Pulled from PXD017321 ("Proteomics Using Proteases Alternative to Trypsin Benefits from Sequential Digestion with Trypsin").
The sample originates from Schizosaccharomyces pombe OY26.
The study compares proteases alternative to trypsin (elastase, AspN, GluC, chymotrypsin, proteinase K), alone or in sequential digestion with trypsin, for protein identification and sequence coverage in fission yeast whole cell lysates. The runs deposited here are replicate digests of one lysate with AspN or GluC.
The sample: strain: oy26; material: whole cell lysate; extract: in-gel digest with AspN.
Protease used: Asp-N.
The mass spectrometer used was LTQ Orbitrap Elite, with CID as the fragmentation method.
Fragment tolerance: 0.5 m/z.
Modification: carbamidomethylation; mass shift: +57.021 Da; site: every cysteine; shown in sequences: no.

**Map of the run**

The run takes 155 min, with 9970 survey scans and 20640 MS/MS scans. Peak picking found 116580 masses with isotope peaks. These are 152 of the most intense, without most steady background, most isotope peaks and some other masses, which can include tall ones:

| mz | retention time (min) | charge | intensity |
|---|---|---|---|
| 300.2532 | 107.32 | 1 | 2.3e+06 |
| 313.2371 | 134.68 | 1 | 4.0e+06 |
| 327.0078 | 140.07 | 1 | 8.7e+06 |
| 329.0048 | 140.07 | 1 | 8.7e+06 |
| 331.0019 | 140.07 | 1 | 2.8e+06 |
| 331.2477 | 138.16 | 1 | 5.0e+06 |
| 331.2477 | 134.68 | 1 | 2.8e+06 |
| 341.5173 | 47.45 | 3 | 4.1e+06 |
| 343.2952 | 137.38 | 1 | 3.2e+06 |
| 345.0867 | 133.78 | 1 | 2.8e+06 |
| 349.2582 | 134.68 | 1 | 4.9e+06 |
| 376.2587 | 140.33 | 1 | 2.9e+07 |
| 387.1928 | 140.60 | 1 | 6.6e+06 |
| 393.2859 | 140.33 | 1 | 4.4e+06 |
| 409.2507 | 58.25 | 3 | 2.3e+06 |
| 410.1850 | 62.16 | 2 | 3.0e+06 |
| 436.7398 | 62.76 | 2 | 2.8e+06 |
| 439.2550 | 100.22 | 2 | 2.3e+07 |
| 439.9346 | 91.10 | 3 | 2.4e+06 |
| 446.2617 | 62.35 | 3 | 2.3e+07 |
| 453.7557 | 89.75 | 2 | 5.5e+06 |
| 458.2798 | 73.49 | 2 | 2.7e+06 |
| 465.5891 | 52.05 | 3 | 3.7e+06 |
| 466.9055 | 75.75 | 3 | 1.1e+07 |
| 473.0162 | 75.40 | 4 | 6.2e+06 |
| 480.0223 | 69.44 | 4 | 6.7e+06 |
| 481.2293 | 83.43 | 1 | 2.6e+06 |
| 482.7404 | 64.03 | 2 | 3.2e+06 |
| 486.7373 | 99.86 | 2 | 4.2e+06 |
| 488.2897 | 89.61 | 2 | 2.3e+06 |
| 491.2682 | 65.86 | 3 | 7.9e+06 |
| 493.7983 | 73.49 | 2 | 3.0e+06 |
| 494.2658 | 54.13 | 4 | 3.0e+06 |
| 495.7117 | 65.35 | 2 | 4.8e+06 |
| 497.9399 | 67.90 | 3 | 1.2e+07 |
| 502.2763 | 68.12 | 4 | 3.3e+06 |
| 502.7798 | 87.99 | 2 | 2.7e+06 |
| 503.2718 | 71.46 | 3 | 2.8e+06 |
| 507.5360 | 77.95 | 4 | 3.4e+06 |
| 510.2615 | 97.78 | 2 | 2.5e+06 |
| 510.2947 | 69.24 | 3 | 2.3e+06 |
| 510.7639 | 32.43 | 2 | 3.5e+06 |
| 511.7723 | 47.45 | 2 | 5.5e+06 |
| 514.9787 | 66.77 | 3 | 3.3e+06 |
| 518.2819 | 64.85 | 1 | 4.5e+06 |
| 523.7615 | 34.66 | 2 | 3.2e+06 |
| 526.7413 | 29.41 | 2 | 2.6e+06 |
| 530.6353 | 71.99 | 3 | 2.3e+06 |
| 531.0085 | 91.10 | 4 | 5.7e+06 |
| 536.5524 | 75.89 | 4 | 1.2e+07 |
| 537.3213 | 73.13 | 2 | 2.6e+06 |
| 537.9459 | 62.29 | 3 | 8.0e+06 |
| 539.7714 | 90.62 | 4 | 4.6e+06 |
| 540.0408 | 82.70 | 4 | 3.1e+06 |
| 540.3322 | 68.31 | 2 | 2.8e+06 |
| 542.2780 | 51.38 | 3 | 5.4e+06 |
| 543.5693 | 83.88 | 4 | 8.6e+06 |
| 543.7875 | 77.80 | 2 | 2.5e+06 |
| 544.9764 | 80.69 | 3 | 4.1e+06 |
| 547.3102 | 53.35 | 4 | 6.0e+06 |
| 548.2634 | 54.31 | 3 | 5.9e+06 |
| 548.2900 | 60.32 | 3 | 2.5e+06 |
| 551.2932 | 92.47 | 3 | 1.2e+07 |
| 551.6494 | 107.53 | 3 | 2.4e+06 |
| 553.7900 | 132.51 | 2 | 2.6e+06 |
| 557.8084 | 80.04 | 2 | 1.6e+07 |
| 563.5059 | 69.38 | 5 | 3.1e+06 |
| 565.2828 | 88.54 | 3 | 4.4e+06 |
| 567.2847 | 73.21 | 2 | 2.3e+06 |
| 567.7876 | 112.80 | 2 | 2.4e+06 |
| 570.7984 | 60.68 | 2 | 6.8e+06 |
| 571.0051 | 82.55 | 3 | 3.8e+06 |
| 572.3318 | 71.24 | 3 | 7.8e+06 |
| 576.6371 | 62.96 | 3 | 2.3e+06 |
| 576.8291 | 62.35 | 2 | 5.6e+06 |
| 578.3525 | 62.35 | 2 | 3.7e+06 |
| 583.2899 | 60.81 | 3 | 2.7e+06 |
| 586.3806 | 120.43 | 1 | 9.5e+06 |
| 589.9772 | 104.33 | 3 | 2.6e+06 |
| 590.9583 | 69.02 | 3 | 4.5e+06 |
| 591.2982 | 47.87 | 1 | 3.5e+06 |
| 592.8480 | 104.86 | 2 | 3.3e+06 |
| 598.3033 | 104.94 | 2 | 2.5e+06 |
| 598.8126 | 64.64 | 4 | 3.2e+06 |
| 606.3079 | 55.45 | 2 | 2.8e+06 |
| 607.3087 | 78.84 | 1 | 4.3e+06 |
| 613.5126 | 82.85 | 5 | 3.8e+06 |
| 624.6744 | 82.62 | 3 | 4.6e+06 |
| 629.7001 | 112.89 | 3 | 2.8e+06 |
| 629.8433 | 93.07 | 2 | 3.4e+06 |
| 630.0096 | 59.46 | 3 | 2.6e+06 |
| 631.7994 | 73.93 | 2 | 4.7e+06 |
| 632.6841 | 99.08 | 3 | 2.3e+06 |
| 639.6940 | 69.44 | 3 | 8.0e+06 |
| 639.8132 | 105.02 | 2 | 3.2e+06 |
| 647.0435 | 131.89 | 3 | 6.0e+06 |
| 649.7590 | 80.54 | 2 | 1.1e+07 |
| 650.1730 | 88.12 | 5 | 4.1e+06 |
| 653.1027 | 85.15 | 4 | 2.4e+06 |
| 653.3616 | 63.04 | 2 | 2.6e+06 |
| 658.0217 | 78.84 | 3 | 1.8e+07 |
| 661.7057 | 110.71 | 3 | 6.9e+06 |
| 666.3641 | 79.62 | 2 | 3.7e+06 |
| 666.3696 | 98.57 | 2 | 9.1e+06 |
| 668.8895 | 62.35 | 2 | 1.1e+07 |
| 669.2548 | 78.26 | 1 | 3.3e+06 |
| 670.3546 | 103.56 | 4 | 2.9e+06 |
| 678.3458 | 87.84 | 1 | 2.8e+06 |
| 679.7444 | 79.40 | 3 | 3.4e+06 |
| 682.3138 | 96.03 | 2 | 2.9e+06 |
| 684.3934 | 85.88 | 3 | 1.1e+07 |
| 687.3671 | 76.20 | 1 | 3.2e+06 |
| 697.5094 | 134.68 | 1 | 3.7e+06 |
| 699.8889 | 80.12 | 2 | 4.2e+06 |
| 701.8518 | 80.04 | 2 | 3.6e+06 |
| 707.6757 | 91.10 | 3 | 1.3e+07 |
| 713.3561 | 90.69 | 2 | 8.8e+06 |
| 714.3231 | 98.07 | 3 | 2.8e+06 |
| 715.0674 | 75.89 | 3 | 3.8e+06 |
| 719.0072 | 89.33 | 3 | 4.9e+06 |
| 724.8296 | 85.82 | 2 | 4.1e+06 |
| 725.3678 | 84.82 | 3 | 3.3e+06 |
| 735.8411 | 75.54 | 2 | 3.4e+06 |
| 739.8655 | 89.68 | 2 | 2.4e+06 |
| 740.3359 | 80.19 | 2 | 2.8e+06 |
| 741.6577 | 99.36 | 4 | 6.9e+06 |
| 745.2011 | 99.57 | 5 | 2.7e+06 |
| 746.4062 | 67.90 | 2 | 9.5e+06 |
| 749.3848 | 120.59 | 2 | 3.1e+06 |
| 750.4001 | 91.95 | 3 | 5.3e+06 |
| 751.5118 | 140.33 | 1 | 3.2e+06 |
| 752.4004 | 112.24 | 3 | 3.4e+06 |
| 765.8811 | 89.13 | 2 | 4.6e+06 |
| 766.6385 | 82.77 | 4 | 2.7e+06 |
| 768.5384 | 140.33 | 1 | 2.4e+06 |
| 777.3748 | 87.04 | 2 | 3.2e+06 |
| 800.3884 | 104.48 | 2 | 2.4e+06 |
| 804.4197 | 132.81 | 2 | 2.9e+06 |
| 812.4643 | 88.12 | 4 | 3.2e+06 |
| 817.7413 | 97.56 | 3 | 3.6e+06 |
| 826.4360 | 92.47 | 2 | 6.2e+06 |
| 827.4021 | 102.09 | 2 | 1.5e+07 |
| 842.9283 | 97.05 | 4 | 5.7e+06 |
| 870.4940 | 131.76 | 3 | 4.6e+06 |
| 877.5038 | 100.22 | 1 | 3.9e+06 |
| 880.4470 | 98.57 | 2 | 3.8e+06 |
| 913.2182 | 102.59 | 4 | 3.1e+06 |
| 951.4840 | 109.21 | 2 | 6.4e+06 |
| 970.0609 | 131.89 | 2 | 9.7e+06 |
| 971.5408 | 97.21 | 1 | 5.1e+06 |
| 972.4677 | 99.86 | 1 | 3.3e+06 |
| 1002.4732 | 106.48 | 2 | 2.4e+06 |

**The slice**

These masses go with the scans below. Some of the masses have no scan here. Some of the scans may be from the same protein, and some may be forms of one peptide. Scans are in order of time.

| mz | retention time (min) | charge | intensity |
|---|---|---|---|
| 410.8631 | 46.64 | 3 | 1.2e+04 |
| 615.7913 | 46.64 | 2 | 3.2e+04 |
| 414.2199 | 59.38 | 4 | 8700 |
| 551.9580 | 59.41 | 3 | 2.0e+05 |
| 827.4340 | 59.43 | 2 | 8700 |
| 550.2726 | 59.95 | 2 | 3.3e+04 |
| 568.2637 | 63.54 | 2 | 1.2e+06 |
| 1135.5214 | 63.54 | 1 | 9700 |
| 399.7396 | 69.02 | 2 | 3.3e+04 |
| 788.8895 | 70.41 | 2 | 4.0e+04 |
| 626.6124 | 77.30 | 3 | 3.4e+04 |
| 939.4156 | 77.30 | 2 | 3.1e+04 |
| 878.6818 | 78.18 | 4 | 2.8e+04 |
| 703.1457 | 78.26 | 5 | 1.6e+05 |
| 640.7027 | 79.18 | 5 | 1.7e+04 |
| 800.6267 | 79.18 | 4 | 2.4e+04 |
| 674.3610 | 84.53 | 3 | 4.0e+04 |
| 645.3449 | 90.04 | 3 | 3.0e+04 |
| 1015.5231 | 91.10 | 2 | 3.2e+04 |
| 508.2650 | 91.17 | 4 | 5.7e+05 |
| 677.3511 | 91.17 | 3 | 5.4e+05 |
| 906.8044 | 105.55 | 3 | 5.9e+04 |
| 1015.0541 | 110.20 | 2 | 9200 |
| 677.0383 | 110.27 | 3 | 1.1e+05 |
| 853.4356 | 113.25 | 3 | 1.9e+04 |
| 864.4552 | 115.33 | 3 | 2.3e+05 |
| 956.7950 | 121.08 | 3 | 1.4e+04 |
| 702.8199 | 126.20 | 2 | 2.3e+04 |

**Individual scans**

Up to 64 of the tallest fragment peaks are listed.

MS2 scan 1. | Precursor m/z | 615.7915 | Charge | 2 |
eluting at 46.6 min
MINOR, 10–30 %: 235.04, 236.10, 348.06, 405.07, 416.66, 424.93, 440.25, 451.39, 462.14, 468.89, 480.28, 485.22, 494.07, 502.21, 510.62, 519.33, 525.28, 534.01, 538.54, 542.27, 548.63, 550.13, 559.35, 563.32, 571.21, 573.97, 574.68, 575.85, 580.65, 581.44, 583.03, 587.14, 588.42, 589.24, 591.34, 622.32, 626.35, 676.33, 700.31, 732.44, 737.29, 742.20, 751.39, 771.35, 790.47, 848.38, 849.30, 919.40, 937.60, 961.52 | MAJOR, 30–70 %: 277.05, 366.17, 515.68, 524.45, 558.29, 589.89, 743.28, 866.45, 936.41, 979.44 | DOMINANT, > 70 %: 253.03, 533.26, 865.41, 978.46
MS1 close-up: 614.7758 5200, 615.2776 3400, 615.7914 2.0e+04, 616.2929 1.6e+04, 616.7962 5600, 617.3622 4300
Peak assignments: b2-H2O at 235.04; b2 at 253.03; b3-H2O at 348.06; b3 at 366.17; b4-H2O at 462.14; b4 at 480.28; y4 at 494.07; b9++ at 533.26; y9++ at 558.29; b5-H2O at 591.34; y5 at 622.32; b6 at 737.29; y6 at 751.39; y7-NH3 at 848.38; y7-NH3 iso1 at 849.30; y7 at 865.41; y7 iso1 at 866.45; b8-NH3 at 919.40; b8 at 936.41; b8 iso1 at 937.60; y8 at 978.46; y8 iso1 at 979.44
Leading candidate: DHLNEKAQEF
Match probability: 0.99

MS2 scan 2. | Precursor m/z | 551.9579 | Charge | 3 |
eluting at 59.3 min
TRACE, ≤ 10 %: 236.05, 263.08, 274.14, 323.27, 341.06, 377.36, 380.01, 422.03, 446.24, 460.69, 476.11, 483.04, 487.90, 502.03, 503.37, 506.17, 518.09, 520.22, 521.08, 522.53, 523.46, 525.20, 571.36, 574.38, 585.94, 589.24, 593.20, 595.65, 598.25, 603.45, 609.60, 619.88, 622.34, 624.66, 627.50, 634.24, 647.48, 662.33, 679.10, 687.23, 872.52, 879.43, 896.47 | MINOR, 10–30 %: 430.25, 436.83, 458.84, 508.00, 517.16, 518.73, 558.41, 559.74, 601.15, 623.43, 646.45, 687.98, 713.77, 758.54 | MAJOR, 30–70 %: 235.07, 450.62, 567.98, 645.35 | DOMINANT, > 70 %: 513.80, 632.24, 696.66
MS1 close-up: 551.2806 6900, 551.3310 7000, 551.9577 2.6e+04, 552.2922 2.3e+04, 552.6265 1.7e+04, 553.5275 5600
Peak assignments: a2 at 235.07; b2 at 263.08; y3 at 274.14; y6++ at 323.27; y4 at 430.25; y8++ at 436.83; y13+++ at 513.80; y9++ at 518.73; b4 at 520.22; y5 at 558.41; y10++ at 567.98; y11++ at 632.24; y6 at 645.35; y6 iso1 at 646.45; y12++ at 696.66; y7 at 758.54; y8 at 872.52; b7-NH3 at 879.43; b7 at 896.47
Leading candidate: DFEKVYNLSKRPTG
Match probability: 0.99

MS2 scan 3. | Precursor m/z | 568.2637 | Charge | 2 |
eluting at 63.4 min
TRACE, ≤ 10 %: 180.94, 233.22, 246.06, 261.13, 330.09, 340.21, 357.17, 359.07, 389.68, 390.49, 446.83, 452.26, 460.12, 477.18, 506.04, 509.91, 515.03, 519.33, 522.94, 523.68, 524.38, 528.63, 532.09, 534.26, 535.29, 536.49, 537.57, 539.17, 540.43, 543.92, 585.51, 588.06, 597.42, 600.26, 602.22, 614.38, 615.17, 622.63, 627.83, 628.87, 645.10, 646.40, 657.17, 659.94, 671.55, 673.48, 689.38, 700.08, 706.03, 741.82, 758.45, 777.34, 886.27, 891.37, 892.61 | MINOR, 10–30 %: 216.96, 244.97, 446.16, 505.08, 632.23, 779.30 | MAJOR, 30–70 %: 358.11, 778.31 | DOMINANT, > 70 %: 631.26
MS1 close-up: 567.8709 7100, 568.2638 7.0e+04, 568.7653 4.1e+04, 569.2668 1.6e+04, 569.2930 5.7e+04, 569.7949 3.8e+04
Peak assignments: a2 at 216.96; b2 at 244.97; a3 at 330.09; b3-H2O at 340.21; b3 at 358.11; b3 iso1 at 359.07; y6++ at 389.68; y7++ at 446.16; a4 at 477.18; b4 at 505.08; b4 iso1 at 506.04; y4 at 534.26; y4 iso1 at 535.29; y5 at 631.26; y5 iso1 at 632.23; b6 at 758.45; y6 at 778.31; y6 iso1 at 779.30; y7 at 891.37
Leading candidate: DEIFPRQCA
Match probability: 0.99

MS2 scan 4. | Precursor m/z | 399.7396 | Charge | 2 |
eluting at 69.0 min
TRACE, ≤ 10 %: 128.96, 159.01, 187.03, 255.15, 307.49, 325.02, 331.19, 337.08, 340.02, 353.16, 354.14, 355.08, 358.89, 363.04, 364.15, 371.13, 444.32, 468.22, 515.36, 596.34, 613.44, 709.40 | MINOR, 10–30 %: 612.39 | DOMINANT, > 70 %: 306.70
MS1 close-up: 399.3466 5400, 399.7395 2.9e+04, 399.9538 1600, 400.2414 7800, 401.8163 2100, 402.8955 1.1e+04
Peak assignments: a2 at 159.01; b2 at 187.03; y6++ at 306.70; y3 at 331.19; b4 at 355.08; y4 at 444.32; b5 at 468.22; y5 at 515.36; b6 at 596.34; y6 at 612.39; y6 iso1 at 613.44; b7 at 709.40
Leading candidate: DAPALKLA
Match probability: 0.99

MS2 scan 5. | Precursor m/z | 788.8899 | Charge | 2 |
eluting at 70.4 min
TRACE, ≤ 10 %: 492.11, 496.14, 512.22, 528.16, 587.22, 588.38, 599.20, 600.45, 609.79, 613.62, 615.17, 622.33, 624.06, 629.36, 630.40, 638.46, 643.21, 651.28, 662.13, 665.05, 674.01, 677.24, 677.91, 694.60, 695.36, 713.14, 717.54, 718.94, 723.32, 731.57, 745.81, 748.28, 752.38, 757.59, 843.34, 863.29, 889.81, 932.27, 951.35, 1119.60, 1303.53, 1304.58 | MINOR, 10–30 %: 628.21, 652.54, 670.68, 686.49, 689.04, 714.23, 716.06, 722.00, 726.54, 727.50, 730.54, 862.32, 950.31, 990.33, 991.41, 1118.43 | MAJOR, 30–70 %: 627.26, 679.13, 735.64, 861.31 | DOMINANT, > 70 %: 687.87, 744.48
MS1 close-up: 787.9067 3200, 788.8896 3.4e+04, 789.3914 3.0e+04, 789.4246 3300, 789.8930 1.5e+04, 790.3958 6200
Peak assignments: b4 at 528.16; y6 at 587.22; a5 at 599.20; b5 at 627.26; b5 iso1 at 628.21; b12++ at 687.87; b6 at 714.23; b13++ at 744.48; b7-H2O at 843.34; b7 at 861.31; b7 iso1 at 862.32; y9-H2O at 932.27; y9 at 950.31; y9 iso1 at 951.35; b8 at 990.33; b8 iso1 at 991.41; b9 at 1118.43; b9 iso1 at 1119.60; b11 at 1303.53; b11 iso1 at 1304.58
Leading candidate: DQRQVSFEQGQALA
Match probability: 0.99

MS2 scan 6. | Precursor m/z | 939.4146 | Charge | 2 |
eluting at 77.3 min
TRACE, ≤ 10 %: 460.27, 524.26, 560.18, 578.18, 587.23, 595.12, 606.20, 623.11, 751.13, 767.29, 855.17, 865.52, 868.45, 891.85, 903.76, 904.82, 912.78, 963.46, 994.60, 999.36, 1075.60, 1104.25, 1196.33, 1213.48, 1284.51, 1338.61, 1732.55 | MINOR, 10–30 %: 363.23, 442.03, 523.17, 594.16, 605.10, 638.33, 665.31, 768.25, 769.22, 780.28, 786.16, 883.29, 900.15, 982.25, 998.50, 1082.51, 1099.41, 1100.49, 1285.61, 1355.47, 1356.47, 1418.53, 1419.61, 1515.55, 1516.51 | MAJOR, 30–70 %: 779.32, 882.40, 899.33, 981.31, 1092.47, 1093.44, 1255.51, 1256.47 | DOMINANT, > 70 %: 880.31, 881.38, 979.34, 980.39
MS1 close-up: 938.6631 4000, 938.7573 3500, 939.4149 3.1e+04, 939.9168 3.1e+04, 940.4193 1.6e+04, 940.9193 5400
Peak assignments: y3 at 363.23; b4-H2O at 442.03; b4 at 460.27; y4 at 523.17; y4 iso1 at 524.26; y5 at 594.16; b5-H2O at 605.10; b5 at 623.11; y6 at 665.31; b6-H2O at 768.25; y7 at 779.32; y7 iso1 at 780.28; b6 at 786.16; y8 at 880.31; b7 at 899.33; b7 iso1 at 900.15; y9 at 979.34; y9 iso1 at 980.39; b8 at 998.50; b8 iso1 at 999.36; y10 at 1092.47; y10 iso1 at 1093.44; b9 at 1099.41; b10-NH3 at 1196.33; b10 at 1213.48; y11 at 1255.51; y11 iso1 at 1256.47; b11 at 1284.51; b12-NH3 at 1338.61; b12 at 1355.47; b12 iso1 at 1356.47; y12 at 1418.53; y12 iso1 at 1419.61; b13 at 1515.55; b13 iso1 at 1516.51
Leading candidate: DENTYYIVTNAACSEK
Match probability: 0.99

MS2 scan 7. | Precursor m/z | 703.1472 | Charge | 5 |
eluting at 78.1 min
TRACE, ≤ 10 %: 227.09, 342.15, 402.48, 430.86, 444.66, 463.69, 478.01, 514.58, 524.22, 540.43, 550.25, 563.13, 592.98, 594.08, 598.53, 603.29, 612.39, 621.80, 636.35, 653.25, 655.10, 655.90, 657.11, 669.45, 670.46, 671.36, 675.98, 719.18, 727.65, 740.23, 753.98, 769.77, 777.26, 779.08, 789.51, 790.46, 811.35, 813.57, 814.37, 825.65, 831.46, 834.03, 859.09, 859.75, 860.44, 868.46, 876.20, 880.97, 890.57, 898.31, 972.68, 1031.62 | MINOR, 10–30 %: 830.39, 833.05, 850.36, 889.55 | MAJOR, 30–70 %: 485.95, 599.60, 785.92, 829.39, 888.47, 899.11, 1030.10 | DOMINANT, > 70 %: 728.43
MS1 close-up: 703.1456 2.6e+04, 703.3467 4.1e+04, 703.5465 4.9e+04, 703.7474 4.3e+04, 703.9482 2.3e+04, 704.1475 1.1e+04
Peak assignments: y17+++ at 599.60; b5 at 603.29; b6 at 789.51; y16++ at 850.36; b7 at 888.47; b7 iso1 at 889.55
Leading candidate: DTVMRWVPKAEWGCPEDPSGRYQAGHVAALK
Match probability: 0.90

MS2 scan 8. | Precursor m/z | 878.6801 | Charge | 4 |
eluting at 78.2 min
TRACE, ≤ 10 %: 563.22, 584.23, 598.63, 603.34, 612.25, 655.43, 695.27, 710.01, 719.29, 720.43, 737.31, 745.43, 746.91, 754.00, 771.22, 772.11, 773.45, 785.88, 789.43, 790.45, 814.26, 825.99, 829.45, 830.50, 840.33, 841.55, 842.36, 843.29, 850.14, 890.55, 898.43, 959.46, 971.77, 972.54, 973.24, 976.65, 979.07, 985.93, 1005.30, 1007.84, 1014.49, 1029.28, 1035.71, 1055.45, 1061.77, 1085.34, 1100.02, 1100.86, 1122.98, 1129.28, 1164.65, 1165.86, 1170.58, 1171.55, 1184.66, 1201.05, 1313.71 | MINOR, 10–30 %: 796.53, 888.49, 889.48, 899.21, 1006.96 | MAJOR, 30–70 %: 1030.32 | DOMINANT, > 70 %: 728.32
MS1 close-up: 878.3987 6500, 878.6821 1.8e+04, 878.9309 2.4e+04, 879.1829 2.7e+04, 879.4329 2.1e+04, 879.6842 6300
The same neutral mass as scan 7, at another charge and at about the same time. Recurring here: that scan's b5, b6 and b7.
Peak assignments: b5 at 603.34; y7 at 695.27; y15++ at 785.88; b6 at 789.43; b6 iso1 at 790.45; b7 at 888.49; b7 iso1 at 889.48; y19++ at 1006.96; b17++ at 1029.28; y21++ at 1164.65; b10 at 1184.66; b11 at 1313.71
Leading candidate: DTVMRWVPKAEWGCPEDPSGRYQAGHVAALK
Match probability: 0.90

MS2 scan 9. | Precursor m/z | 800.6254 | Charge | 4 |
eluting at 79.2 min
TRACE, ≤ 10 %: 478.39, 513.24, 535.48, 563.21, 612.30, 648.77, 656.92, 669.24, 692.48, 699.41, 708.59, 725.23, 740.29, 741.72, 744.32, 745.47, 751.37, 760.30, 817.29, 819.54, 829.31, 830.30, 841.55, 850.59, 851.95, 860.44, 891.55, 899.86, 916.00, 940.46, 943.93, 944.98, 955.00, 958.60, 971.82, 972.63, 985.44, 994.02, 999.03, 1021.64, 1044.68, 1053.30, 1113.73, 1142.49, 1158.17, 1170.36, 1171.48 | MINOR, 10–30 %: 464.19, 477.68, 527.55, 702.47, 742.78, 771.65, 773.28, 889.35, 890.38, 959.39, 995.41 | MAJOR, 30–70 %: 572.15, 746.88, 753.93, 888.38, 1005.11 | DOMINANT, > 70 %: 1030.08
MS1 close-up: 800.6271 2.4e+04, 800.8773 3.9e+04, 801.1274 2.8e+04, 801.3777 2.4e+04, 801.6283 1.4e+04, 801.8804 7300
Peak assignments: y11++ at 572.15; y14++ at 742.78; y7 at 745.47; y21+++ at 771.65; b7 at 888.38; b7 iso1 at 889.35; y17++ at 943.93; y9 at 958.60; b8 at 985.44; y26+++ at 995.41; b9 at 1113.73; y11 at 1142.49
Leading candidate: DTVMRWVPKAEWGCPEDPSGRYQAGHVA
Match probability: 0.90

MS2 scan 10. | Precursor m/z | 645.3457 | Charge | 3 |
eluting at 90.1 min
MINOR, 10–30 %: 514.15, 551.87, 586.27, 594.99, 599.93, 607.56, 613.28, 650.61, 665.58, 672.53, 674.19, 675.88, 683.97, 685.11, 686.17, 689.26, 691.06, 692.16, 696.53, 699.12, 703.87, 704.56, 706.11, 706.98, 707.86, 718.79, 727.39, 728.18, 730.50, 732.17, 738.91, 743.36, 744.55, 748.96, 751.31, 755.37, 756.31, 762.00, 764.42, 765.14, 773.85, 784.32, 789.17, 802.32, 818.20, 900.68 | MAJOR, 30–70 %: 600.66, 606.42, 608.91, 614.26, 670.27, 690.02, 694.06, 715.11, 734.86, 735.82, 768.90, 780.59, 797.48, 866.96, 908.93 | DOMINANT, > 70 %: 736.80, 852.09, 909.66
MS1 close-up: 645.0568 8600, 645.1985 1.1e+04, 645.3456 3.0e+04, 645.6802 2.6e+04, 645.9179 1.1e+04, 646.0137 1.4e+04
Peak assignments: b5 at 514.15; b10++ at 551.87; b16++ at 852.09; b17++ at 908.93
Leading candidate: DELGVKFLEASAKTNVNV
Match probability: 0.99

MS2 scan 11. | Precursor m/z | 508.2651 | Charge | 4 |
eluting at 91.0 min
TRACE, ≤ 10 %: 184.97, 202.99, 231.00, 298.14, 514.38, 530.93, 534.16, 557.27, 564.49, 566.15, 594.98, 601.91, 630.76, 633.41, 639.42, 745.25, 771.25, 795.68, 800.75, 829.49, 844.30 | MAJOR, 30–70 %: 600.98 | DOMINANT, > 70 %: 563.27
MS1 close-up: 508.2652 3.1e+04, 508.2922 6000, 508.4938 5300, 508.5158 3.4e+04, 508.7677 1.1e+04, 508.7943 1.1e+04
Peak assignments: b2 at 231.00; y4 at 563.27; y8++ at 566.15; y14+++ at 600.98
Leading candidate: DDIPTTKEAFWYRKLF
Match probability: 0.99

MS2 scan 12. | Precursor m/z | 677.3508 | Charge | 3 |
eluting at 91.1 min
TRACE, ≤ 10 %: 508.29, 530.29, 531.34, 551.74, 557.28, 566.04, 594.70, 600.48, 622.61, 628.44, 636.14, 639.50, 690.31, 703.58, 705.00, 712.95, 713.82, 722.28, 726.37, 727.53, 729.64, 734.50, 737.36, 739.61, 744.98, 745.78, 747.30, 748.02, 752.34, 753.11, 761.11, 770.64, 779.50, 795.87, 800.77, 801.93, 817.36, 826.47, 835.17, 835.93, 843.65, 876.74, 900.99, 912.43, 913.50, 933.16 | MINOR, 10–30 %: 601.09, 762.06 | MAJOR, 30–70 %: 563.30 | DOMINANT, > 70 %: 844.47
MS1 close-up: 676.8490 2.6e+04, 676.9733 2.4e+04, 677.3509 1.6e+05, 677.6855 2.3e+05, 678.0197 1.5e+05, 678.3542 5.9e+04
Peak assignments: y4 at 563.30; y14+++ at 601.09; y5 at 726.37; y5 iso1 at 727.53; y11++ at 744.98
Leading candidate: DDIPTTKEAFWYRKLF
Match probability: 0.99

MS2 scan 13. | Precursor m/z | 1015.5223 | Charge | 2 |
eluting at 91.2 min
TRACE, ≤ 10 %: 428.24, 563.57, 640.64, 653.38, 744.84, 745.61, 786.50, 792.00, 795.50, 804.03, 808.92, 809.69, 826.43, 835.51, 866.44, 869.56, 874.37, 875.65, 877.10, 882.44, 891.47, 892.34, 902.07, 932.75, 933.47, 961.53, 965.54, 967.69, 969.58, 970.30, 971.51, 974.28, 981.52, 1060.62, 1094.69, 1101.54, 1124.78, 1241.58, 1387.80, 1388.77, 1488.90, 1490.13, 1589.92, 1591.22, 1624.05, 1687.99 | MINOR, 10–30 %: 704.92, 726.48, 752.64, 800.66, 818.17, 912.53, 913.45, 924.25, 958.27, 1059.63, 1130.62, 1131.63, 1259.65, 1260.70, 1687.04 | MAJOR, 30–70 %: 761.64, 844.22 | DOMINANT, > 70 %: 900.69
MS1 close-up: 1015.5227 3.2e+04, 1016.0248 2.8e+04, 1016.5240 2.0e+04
Peak assignments: y4 at 563.57; y5 at 726.48; y12-H2O++ at 786.50; y12++ at 795.50; y13++ at 844.22; b8-H2O at 882.44; y14++ at 900.69; y6 at 912.53; y6 iso1 at 913.45; y15++ at 958.27; b9 at 971.51; y7 at 1059.63; y7 iso1 at 1060.62; b10-NH3 at 1101.54; y8 at 1130.62; y8 iso1 at 1131.63; y9 at 1259.65; y9 iso1 at 1260.70; y10 at 1387.80; y10 iso1 at 1388.77; y11 at 1488.90; y12 at 1589.92; y13 at 1687.04; y13 iso1 at 1687.99
Leading candidate: DDIPTTKEAFWYRKLF
Match probability: 0.99

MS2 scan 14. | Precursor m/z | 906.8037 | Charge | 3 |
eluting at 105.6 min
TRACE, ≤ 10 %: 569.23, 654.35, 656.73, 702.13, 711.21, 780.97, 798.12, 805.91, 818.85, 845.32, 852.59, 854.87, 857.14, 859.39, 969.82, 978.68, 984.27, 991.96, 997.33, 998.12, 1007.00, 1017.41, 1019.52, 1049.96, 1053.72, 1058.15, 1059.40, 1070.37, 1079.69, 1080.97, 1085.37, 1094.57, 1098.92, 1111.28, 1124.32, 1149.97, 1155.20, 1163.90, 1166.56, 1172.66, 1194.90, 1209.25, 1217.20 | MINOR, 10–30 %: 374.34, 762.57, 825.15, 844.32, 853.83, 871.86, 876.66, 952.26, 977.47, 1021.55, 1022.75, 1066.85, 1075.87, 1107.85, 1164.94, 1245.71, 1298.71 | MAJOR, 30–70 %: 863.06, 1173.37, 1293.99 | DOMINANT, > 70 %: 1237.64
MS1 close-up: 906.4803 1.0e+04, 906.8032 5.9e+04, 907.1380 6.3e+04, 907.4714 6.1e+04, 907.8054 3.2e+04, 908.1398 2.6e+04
Peak assignments: y3 at 374.34; b6 at 569.23; b13++ at 654.35; b14++ at 711.21; y7 at 762.57; b16++ at 798.12; b17++ at 871.86; y8 at 876.66; b10 at 952.26; y9 at 977.47; b20++ at 1022.75; y20++ at 1075.87; y21++ at 1111.28; b23++ at 1173.37; y23++ at 1217.20; y24++ at 1245.71; b25++ at 1293.99; y12 at 1298.71
Leading candidate: DLGPDAPSQAKNILSSFTNSSTLKLN
Match probability: 0.99

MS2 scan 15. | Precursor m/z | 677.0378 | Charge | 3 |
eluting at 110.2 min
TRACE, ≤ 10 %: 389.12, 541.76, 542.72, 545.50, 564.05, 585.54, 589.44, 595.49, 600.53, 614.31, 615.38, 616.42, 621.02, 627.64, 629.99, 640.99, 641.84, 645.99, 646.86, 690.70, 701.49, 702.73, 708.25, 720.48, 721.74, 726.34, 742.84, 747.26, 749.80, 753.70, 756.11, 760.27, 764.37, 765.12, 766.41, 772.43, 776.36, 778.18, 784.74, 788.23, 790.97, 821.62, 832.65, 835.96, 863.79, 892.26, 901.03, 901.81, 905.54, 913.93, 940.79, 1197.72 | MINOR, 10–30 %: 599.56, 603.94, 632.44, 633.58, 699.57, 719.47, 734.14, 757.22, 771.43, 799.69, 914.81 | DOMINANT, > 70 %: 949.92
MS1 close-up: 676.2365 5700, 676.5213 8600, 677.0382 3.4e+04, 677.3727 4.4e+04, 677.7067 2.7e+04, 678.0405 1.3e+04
Peak assignments: b3 at 389.12; y5 at 545.50; b9++ at 564.05; b10++ at 599.56; y12++ at 629.99; y6 at 632.44; b12++ at 699.57; y7-H2O at 701.49; y13++ at 708.25; y7 at 719.47; y7 iso1 at 720.48; b13-H2O++ at 734.14; b6 at 771.43; b6 iso1 at 772.43; b14++ at 799.69; y8 at 832.65; y16++ at 901.03; b17++ at 949.92; b10 at 1197.72
Leading candidate: DICLLRPEEALSSLKTAL
Match probability: 0.99

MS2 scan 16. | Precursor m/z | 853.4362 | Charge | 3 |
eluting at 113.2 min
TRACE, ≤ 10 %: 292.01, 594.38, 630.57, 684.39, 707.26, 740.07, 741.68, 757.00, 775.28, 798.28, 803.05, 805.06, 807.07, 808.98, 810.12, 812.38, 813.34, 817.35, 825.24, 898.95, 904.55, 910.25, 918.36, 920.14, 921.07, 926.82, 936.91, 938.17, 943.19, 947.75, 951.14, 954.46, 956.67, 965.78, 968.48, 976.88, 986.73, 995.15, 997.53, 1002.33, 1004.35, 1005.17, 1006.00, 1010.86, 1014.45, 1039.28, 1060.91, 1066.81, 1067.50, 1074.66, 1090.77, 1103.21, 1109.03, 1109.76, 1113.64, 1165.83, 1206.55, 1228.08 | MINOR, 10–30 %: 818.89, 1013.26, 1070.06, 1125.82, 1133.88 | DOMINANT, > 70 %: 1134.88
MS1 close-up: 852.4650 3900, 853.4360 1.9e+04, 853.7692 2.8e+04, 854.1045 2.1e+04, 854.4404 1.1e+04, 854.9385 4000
Peak assignments: y2 at 292.01; b11++ at 630.57; b6 at 684.39; y14-H2O++ or b21+++ at 818.89; b8 at 904.55; b17++ at 920.14; y16++ at 938.17; b18++ at 1013.26; b19++ at 1070.06; y19++ at 1109.03; b20++ at 1133.88; y20++ at 1165.83
Leading candidate: DILTKLGYKNIGNYTGSWLEWS
Match probability: 0.99

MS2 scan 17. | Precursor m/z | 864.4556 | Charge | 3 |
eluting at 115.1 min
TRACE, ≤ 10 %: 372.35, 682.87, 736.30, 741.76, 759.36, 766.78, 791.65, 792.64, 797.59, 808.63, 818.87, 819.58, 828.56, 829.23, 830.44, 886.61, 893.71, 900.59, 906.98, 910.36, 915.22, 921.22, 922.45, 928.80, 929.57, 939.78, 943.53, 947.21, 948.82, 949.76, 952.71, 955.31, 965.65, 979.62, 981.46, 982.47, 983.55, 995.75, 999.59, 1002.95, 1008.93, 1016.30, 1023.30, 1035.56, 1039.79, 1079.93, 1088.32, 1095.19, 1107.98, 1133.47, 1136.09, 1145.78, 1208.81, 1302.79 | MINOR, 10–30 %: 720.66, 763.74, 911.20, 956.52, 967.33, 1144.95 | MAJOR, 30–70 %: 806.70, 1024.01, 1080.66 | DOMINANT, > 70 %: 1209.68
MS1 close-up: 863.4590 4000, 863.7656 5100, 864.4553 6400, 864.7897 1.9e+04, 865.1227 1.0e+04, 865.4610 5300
Peak assignments: none
Leading candidate: unidentified

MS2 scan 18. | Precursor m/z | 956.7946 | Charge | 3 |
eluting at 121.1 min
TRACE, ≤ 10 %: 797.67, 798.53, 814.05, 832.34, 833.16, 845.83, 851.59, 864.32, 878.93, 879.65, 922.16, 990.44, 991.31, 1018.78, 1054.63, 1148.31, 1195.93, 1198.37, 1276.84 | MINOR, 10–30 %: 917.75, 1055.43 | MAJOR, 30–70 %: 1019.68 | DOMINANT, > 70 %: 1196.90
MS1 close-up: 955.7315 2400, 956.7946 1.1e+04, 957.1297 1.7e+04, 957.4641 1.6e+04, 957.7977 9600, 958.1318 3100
Peak assignments: b7 at 832.34; b7 iso1 at 833.16; y17++ at 990.44; y19++ at 1054.63; y21++ at 1195.93
Leading candidate: DTTCPWAGFPVDVALIECSERFGLK
Match probability: 0.60

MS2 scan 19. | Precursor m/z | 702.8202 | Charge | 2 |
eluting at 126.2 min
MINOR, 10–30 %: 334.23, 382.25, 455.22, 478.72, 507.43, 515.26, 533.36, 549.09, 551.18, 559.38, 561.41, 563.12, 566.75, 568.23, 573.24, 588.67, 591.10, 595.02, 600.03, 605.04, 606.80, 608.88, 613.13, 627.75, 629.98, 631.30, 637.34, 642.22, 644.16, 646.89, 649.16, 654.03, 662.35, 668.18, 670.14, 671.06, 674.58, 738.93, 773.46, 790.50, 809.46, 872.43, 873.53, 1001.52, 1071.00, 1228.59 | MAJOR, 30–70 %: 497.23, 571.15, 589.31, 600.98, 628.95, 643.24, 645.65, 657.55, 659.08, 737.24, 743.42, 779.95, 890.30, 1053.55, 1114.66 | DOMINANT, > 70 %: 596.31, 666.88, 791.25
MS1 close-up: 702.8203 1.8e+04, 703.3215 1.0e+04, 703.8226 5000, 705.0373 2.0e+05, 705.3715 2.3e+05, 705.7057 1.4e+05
Peak assignments: b3 at 334.23; b4 at 497.23; y5 at 533.36; b5 at 596.31; y6 at 662.35; b6 at 743.42; y7 at 809.46; b7 at 872.43; b8 at 1001.52; b9 at 1114.66; b10 at 1228.59
Leading candidate: DAFYVFEELNGT
Match probability: 0.99

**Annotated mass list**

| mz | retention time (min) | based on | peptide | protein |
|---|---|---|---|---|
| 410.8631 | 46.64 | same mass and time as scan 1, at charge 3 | DHLNEKAQEF | sec28 |
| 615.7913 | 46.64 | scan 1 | DHLNEKAQEF | sec28 |
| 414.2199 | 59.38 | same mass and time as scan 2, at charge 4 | DFEKVYNLSKRPTG | SPAC4H3.07c |
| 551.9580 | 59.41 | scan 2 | DFEKVYNLSKRPTG | SPAC4H3.07c |
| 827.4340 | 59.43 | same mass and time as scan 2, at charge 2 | DFEKVYNLSKRPTG | SPAC4H3.07c |
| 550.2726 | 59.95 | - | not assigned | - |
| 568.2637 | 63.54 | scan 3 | DEIFPRQCA | asn1 |
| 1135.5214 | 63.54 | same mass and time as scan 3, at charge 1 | DEIFPRQCA | asn1 |
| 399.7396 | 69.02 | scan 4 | DAPALKLA | pmr1 |
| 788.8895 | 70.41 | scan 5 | DQRQVSFEQGQALA | ypt2 |
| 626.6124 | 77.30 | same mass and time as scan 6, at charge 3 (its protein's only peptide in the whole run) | DENTYYIVTNAACSEK | gcv1 (rests on one peptide) |
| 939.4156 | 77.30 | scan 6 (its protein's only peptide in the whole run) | DENTYYIVTNAACSEK | gcv1 (rests on one peptide) |
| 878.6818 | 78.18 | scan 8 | DTVMRWVPKAEWGCPEDPSGRYQAGHVAALK | asn1 |
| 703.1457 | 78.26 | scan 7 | DTVMRWVPKAEWGCPEDPSGRYQAGHVAALK | asn1 |
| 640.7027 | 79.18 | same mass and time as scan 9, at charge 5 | DTVMRWVPKAEWGCPEDPSGRYQAGHVA | asn1 |
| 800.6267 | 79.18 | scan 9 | DTVMRWVPKAEWGCPEDPSGRYQAGHVA | asn1 |
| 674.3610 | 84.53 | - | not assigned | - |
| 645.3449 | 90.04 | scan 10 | DELGVKFLEASAKTNVNV | ypt2 |
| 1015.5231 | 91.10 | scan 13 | DDIPTTKEAFWYRKLF | asn1 |
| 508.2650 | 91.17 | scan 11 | DDIPTTKEAFWYRKLF | asn1 |
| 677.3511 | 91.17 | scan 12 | DDIPTTKEAFWYRKLF | asn1 |
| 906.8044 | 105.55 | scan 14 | DLGPDAPSQAKNILSSFTNSSTLKLN | sec28 |
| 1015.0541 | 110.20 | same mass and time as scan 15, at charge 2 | DICLLRPEEALSSLKTAL | sec28 |
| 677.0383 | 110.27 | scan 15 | DICLLRPEEALSSLKTAL | sec28 |
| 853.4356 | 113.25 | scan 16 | DILTKLGYKNIGNYTGSWLEWS | SPAC4H3.07c |
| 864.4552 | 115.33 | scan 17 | not assigned | - |
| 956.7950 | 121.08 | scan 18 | DTTCPWAGFPVDVALIECSERFGLK (uncertain) | pmr1, if the peptide is right |
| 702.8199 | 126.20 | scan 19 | DAFYVFEELNGT | sec28 |

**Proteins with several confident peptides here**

- Scans 1, 14, 15 and 19: 4 peptides of Probable coatomer subunit epsilon (sec28, O74767). These scans cover residues 181-192, 206-223 and 242-277 of its 288 residues.
- Scans 2 and 16: 2 peptides of Putative thiosulfate sulfurtransferase, mitochondrial (SPAC4H3.07c, Q10215). These scans cover residues 30-43 and 115-136 of its 142 residues.
- Scans 3, 7, 8, 9, 11, 12 and 13: 4 peptides of Probable asparagine synthetase [glutamine-hydrolyzing] (asn1, P78753). These scans cover residues 502-557 of its 557 residues.
- Scans 5 and 10: 2 peptides of GTP-binding protein ypt2 (ypt2, P17609). These scans cover residues 128-159 of its 200 residues.